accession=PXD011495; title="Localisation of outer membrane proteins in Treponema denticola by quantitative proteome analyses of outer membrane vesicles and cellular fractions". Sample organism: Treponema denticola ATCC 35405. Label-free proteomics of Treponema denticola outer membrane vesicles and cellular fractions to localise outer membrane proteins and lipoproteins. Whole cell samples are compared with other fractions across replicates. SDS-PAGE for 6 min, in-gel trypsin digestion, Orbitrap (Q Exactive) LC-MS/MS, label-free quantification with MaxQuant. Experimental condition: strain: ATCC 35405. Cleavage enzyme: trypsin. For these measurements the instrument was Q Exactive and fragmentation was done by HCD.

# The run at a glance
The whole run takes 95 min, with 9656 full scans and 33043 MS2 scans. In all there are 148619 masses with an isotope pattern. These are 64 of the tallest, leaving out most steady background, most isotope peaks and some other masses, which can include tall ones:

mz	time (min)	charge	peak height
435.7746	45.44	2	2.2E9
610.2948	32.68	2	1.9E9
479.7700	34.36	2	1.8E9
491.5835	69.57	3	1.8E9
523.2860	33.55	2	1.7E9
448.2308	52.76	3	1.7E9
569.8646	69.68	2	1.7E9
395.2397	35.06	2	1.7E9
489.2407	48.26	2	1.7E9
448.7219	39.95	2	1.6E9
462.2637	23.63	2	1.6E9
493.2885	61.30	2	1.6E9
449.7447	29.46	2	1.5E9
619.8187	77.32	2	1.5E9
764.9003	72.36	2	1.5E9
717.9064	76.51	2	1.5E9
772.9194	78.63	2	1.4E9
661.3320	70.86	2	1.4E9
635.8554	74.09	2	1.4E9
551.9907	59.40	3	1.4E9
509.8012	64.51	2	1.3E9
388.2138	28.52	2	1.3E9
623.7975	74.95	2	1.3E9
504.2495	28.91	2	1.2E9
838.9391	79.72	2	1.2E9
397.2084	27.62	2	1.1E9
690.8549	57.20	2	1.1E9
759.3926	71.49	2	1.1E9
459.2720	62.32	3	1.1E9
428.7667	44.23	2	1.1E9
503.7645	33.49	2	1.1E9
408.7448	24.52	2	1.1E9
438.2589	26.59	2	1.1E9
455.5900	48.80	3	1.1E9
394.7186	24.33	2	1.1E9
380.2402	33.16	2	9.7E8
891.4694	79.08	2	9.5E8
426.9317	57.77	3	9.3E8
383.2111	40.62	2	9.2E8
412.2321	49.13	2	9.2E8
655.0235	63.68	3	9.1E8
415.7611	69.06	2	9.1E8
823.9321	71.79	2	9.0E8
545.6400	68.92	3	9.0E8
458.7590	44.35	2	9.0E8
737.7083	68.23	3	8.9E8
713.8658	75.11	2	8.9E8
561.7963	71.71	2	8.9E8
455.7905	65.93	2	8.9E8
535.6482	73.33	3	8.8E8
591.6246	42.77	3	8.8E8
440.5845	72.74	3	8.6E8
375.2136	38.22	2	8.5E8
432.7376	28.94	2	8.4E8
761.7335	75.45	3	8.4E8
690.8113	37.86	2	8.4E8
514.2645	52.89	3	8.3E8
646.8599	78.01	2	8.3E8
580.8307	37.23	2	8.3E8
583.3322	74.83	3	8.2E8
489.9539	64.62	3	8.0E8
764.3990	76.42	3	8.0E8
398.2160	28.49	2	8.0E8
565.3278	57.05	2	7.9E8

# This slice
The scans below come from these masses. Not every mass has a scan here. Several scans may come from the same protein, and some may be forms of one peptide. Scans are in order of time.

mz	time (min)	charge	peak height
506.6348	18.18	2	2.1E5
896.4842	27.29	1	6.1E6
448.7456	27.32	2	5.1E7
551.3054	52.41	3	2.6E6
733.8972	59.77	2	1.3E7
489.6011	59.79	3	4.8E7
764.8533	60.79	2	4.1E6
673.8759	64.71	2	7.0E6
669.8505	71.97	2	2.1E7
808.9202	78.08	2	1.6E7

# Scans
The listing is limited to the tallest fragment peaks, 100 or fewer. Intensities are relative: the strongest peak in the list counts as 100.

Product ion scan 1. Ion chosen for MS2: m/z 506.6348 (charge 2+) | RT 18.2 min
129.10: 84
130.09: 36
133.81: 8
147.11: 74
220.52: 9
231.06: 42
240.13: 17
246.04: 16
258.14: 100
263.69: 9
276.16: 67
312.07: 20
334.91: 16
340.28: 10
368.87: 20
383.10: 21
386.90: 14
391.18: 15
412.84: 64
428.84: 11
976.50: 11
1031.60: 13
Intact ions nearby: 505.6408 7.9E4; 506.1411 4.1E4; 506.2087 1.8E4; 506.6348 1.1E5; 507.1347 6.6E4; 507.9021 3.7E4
Sequences that fit: no reliable match

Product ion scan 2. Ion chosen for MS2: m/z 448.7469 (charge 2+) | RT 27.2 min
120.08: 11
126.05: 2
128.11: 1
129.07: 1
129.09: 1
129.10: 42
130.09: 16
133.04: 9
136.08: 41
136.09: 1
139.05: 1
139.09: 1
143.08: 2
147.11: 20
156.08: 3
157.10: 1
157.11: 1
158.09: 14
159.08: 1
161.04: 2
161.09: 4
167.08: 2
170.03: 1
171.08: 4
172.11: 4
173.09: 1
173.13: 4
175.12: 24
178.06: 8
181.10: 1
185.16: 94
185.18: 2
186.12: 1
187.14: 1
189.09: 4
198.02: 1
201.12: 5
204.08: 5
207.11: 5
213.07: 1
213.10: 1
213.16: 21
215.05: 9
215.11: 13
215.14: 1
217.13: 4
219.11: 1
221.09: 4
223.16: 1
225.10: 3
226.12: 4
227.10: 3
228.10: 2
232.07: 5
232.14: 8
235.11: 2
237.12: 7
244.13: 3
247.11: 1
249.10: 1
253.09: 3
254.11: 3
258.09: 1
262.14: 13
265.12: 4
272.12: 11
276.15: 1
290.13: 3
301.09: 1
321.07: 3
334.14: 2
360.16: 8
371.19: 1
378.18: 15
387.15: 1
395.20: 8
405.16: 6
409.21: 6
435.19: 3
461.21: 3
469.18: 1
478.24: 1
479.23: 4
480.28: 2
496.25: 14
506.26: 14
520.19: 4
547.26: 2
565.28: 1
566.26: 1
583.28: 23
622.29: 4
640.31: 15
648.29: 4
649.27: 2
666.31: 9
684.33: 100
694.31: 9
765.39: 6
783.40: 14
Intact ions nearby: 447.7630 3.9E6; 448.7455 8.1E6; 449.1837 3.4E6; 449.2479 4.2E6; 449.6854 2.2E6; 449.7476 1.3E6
Sequences that fit:
1) IVTSTYGR: 99%
Peak annotations:
mz,ion
684.33,y(6)
185.16,a(2)
136.08,Imm-Y
175.12,y(1)
583.28,y(5)
213.16,b(2)
378.18,y(3)-NH3
783.40,y(7)
496.25,y(4)
158.09,y(1)-NH3
215.11,y(2)-NH3
232.14,y(2)
395.20,y(3)
237.12,internal-TY-CO
765.39,y(7)-H2O
201.12,internal-VT
479.23,y(4)-NH3
173.13,internal-VT-CO
161.09,internal-TS-CO
171.08,internal-TS-H2O
221.09,internal-YG
265.12,internal-TY
189.09,internal-TS
565.28,y(5)-H2O
478.24,y(4)-H2O
157.11,y(1)-H2O
566.26,y(5)-NH3
247.11,internal-TY-H2O

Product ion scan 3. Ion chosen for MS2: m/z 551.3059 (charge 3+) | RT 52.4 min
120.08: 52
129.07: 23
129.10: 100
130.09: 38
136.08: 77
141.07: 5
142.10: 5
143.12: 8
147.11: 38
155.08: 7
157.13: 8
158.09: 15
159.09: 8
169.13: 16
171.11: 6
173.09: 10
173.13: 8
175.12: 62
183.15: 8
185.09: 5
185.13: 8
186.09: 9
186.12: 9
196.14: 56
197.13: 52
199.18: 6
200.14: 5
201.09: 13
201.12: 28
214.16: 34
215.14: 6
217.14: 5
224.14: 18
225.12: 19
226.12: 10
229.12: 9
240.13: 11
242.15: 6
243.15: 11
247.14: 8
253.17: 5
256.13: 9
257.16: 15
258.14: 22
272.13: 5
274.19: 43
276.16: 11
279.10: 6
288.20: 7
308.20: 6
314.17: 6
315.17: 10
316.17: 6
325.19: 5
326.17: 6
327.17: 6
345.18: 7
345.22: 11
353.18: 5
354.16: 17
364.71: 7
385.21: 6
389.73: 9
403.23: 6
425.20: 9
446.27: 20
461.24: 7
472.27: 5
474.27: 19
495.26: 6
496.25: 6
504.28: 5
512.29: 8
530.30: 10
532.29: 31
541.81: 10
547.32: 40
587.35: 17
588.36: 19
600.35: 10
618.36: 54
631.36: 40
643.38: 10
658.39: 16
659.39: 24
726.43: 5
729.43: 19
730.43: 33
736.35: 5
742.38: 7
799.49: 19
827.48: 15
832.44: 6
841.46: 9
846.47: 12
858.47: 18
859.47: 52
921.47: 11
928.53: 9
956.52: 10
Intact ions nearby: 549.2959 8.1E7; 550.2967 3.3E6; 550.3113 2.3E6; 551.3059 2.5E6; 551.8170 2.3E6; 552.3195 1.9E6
Sequences that fit:
1) GKKTDIYDIATTAVR: 99%
Peak annotations:
mz,ion
136.08,Imm-Y
175.12,y(1)
618.36,y(6)
274.19,y(2)
547.32,y(5)
446.27,y(4)
158.09,y(1)-NH3
257.16,y(2)-NH3
846.47,y(8)
921.47,b(8)
345.22,y(3)
530.30,b(5)
600.35,y(6)-H2O
643.38,b(6)
186.12,b(2)
345.18,internal-KTD
461.24,b(8)++
327.17,internal-KTD-H2O

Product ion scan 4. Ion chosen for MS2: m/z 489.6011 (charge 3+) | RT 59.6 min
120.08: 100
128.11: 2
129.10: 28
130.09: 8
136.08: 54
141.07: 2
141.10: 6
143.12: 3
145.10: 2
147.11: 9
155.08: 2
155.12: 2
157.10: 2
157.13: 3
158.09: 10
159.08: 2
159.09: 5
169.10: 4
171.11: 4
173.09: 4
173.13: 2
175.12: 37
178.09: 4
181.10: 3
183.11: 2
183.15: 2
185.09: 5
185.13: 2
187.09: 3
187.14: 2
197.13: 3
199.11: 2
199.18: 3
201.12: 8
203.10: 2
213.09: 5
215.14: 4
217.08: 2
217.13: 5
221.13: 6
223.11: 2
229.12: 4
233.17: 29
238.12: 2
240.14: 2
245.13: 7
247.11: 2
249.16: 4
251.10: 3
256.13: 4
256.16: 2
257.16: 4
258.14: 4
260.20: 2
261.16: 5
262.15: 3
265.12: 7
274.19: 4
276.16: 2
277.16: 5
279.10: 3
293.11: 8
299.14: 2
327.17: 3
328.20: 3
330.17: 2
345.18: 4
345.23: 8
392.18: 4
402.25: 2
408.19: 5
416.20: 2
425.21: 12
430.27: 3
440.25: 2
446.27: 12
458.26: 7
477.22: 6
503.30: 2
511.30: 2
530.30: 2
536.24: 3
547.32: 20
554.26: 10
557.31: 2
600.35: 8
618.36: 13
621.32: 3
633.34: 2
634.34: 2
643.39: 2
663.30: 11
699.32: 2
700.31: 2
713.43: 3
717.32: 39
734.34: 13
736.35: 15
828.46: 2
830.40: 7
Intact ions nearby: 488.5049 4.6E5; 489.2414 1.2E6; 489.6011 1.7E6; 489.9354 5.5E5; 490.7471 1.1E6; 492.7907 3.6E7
Compared with scan 3, the neutral mass is about 185.11 Da lighter. The peaks in common include that scan's y(1), y(2), y(3), y(4), y(5) and y(6). Shifted by that mass: that scan's b(5) to 345.18 (b(3) here), b(6) to 458.26 (b(4) here), b(8) to 736.35 (b(6) here).
Sequences that fit:
1) KTDIYDIATTAVR: 99%
Peak annotations:
mz,ion
136.08,Imm-Y
175.12,y(1)
547.32,y(5)
736.35,b(6)
618.36,y(6)
446.27,y(4)
158.09,y(1)-NH3
345.23,y(3)
600.35,y(6)-H2O
458.26,b(4)
257.16,y(2)-NH3
173.09,b(3)++
345.18,b(3)
274.19,y(2)
392.18,internal-DIY
327.17,b(3)-H2O
430.27,a(4)
328.20,y(3)-NH3
713.43,y(7)-H2O
621.32,b(5)
330.17,internal-TDI
828.46,y(8)-H2O
440.25,b(4)-H2O

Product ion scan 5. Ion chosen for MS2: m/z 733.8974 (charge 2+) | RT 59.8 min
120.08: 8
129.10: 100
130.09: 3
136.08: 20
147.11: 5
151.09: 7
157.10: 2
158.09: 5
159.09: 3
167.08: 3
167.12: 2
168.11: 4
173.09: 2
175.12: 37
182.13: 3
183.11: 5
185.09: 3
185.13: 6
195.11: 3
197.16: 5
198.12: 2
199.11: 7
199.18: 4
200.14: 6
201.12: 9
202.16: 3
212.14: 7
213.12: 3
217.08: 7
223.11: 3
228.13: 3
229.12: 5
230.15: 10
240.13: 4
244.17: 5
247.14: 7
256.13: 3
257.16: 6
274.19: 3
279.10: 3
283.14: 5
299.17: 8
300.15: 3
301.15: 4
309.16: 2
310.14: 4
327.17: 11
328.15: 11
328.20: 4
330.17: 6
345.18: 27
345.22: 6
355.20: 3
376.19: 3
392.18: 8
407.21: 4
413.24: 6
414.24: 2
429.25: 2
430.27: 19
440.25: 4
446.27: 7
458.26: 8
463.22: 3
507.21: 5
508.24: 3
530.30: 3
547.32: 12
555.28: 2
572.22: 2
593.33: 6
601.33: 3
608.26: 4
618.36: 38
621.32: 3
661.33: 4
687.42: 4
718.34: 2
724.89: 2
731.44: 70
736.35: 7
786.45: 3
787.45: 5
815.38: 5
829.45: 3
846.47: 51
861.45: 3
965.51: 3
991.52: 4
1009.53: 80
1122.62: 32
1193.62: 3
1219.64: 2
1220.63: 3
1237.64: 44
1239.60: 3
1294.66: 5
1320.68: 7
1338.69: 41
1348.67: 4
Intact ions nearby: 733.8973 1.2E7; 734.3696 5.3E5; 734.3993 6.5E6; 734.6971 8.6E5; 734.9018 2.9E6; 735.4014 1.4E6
The same neutral mass as scan 4, in a different charge state and at about the same time. Recurring here: that scan's b(5), b(6), y(1), y(2), y(3), y(4), y(5) and y(6).
Sequences that fit:
1) KTDIYDIATTAVR: 99%
Peak annotations:
mz,ion
1009.53,y(9)
731.44,y(7)
846.47,y(8)
1237.64,y(11)
1338.69,y(12)
618.36,y(6)
175.12,y(1)
1122.62,y(10)
345.18,b(3)
136.08,Imm-Y
430.27,a(4)
547.32,y(5)
328.15,b(3)-NH3
327.17,b(3)-H2O
230.15,b(2)
201.12,internal-DI-CO
458.26,b(4)
392.18,internal-DIY
212.14,b(2)-H2O
217.08,internal-TD
446.27,y(4)
736.35,b(6)
1320.68,y(12)-H2O
593.33,a(5)
257.16,y(2)-NH3
345.22,y(3)
330.17,internal-TDI
185.13,internal-IA
158.09,y(1)-NH3
507.21,internal-DIYD
229.12,internal-DI
328.20,y(3)-NH3
440.25,b(4)-H2O
991.52,y(9)-H2O
274.19,y(2)
621.32,b(5)
213.12,b(2)-NH3
463.22,internal-YDIA
601.33,y(6)-NH3
530.30,y(5)-NH3
279.10,internal-YD
202.16,a(2)
718.34,b(6)-H2O
1219.64,y(11)-H2O
724.89,parent-H2O++
173.09,internal-AT

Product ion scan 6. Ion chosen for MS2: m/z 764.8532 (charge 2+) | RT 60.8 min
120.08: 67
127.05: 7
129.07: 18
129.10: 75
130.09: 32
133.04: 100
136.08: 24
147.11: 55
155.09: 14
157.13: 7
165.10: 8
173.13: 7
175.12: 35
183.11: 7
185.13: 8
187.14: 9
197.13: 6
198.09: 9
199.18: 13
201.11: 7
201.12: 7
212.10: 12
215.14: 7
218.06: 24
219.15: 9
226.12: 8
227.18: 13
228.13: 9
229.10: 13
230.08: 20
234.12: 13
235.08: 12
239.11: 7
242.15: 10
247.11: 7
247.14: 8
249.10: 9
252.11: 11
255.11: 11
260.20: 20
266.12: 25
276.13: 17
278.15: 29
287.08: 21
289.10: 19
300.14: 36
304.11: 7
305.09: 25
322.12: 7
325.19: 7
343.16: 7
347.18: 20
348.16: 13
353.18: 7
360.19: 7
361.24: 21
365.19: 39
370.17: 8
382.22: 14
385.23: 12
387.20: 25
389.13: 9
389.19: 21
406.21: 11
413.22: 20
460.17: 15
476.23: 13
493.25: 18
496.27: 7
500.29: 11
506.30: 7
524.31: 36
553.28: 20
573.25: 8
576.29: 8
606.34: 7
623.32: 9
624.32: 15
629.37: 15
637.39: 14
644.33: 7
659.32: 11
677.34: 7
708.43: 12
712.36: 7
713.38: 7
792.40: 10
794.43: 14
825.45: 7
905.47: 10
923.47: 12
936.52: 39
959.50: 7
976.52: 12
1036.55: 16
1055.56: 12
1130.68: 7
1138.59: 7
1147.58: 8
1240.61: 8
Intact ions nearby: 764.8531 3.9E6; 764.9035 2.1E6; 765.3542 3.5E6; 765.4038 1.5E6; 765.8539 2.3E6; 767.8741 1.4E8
Sequences that fit:
1) GAC[Carbamidomethyl]GSC[Carbamidomethyl]PMAIYTLK: 99%
Peak annotations:
mz,ion
133.04,Imm-C(cam)
129.10,y(1)-H2O
147.11,y(1)
936.52,y(8)
524.31,y(4)
130.09,y(1)-NH3
136.08,Imm-Y
361.24,y(3)
260.20,y(2)
289.10,b(3)
129.07,b(2)
637.39,y(5)
708.43,y(6)
1240.61,y(11)
506.30,y(4)-H2O

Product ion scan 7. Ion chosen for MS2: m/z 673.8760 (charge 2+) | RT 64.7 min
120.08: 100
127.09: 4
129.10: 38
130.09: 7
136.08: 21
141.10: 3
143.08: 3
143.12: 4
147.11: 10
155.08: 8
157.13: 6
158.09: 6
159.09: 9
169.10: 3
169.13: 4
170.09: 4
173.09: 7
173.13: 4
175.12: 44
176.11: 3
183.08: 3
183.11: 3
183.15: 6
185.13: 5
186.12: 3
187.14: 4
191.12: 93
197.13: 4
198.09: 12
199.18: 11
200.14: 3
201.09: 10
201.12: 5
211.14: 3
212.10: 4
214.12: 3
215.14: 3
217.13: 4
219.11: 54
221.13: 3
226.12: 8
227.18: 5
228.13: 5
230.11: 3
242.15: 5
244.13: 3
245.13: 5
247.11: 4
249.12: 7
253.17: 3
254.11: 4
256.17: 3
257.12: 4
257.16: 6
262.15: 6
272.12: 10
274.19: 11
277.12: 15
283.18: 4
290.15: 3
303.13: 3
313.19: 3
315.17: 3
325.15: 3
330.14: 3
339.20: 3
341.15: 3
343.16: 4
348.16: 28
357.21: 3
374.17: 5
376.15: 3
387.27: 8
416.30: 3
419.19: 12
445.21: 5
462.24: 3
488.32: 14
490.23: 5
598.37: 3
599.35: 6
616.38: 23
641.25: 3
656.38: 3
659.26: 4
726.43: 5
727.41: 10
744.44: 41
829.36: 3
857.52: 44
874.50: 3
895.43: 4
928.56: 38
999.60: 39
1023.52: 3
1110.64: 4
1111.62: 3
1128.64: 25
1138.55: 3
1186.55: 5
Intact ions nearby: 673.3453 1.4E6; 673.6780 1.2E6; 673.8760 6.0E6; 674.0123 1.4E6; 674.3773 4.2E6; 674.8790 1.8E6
Sequences that fit:
1) AFEAALQQTIVR: 99%
Peak annotations:
mz,ion
120.08,Imm-F
191.12,a(2)
219.11,b(2)
857.52,y(7)
175.12,y(1)
744.44,y(6)
999.60,y(9)
928.56,y(8)
348.16,b(3)
1128.64,y(10)
616.38,y(5)
277.12,internal-FE
488.32,y(4)
419.19,b(4)
274.19,y(2)
727.41,y(6)-NH3
201.09,internal-EA
272.12,internal-EAA
387.27,y(3)
173.09,internal-EA-CO
249.12,internal-FE-CO
599.35,y(5)-NH3
158.09,y(1)-NH3
157.13,internal-AL-CO
257.16,y(2)-NH3
185.13,internal-AL
242.15,internal-LQ
726.43,y(6)-H2O
490.23,b(5)
1110.64,y(10)-H2O
197.13,internal-TI-H2O
254.11,internal-EAA-H2O
212.10,internal-QT-H2O
187.14,internal-TI-CO
257.12,internal-QQ
183.08,internal-EA-H2O
1111.62,y(10)-NH3
143.08,internal-AA
462.24,a(5)
215.14,internal-TI
313.19,internal-ALQ
256.17,internal-AAL
598.37,y(5)-H2O
230.11,internal-QT
330.14,b(3)-H2O

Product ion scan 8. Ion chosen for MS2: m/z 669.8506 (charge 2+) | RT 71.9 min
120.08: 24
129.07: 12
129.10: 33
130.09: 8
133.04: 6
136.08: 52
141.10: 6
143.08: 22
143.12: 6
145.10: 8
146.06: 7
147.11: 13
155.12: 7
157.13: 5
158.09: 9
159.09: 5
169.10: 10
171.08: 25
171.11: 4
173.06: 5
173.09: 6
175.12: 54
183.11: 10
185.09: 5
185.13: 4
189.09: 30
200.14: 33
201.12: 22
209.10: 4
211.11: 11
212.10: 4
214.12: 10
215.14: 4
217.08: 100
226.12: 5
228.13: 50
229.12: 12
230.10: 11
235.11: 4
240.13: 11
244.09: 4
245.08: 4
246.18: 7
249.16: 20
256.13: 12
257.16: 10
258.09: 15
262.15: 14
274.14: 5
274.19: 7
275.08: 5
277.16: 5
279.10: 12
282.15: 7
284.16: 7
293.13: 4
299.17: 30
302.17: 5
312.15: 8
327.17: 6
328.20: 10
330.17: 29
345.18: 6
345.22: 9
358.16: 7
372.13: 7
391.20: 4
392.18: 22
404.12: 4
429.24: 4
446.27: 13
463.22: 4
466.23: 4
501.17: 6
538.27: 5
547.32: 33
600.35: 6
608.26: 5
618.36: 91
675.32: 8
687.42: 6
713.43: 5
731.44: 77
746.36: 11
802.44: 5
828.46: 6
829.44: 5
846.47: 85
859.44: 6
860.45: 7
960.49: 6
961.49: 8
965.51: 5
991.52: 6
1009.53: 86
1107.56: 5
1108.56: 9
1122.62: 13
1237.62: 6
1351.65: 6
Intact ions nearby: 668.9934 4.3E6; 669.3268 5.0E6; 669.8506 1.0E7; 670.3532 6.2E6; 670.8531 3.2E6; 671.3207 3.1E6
Against scan 5, this peptide measures about 128.09 Da lighter. Shared peaks include that scan's y(3), y(4), y(5), y(6), y(7), y(8), y(9) and y(10). Shifted by that mass: that scan's b(3) to 217.08 (b(2) here), b(4) to 330.17 (b(3) here), b(6) to 608.26 (b(5) here).
Sequences that fit:
1) TDIYDIATTAVR: 99%
Peak annotations:
mz,ion
217.08,b(2)
618.36,y(6)
1009.53,y(9)
846.47,y(8)
731.44,y(7)
175.12,y(1)
136.08,Imm-Y
547.32,y(5)
189.09,a(2)
330.17,b(3)
201.12,internal-DI-CO
392.18,internal-DIY
249.16,internal-IY-CO
446.27,y(4)
1122.62,y(10)
279.10,internal-YD
229.12,internal-DI
256.13,internal-ATT-H2O
257.16,y(2)-NH3
328.20,y(3)-NH3
345.22,y(3)
158.09,y(1)-NH3
312.15,b(3)-H2O
145.10,internal-AT-CO
274.19,y(2)
600.35,y(6)-H2O
991.52,y(9)-H2O
345.18,internal-ATTA
173.09,internal-AT
828.46,y(8)-H2O
143.12,internal-AV-CO
277.16,internal-IY
302.17,a(3)
274.14,internal-ATT
713.43,y(7)-H2O
608.26,b(5)
157.13,internal-IA-CO
829.44,y(8)-NH3
429.24,y(4)-NH3
185.13,internal-IA
171.11,internal-AV
463.22,internal-YDIA
Probably mixed in: NLAVPC[Carbamidomethyl]NEFTLAHFESR, 3+, precursor 668.99. Ions: b(2) 228.13, y(2) 262.15, b(3) 299.17, y(5) 675.32, y(6) 746.36, y(7) 859.44, y(8) 960.49, y(9) 1107.56

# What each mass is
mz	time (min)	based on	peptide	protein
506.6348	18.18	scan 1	unknown	-
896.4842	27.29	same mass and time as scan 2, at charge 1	IVTSTYGR	Uncharacterized protein (Q73MC3)
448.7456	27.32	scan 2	IVTSTYGR	Uncharacterized protein (Q73MC3)
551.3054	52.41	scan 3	GKKTDIYDIATTAVR	Uncharacterized protein (Q73MC3)
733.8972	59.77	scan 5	KTDIYDIATTAVR	Uncharacterized protein (Q73MC3)
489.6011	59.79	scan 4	KTDIYDIATTAVR	Uncharacterized protein (Q73MC3)
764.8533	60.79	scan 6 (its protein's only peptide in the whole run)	GAC[Carbamidomethyl]GSC[Carbamidomethyl]PMAIYTLK	NifU domain protein (Q73QH9) (rests on one peptide)
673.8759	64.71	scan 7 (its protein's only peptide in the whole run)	AFEAALQQTIVR	Magnesium and cobalt transporter, putative (Q73NW8) (rests on one peptide)
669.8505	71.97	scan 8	TDIYDIATTAVR	Uncharacterized protein (Q73MC3)
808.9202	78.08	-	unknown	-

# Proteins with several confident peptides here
- Scans 2, 3, 4, 5 and 8: 4 peptides of Uncharacterized protein (TDE_1586, Q73MC3). These scans cover residues 75-89 and 92-99 of its 160 residues.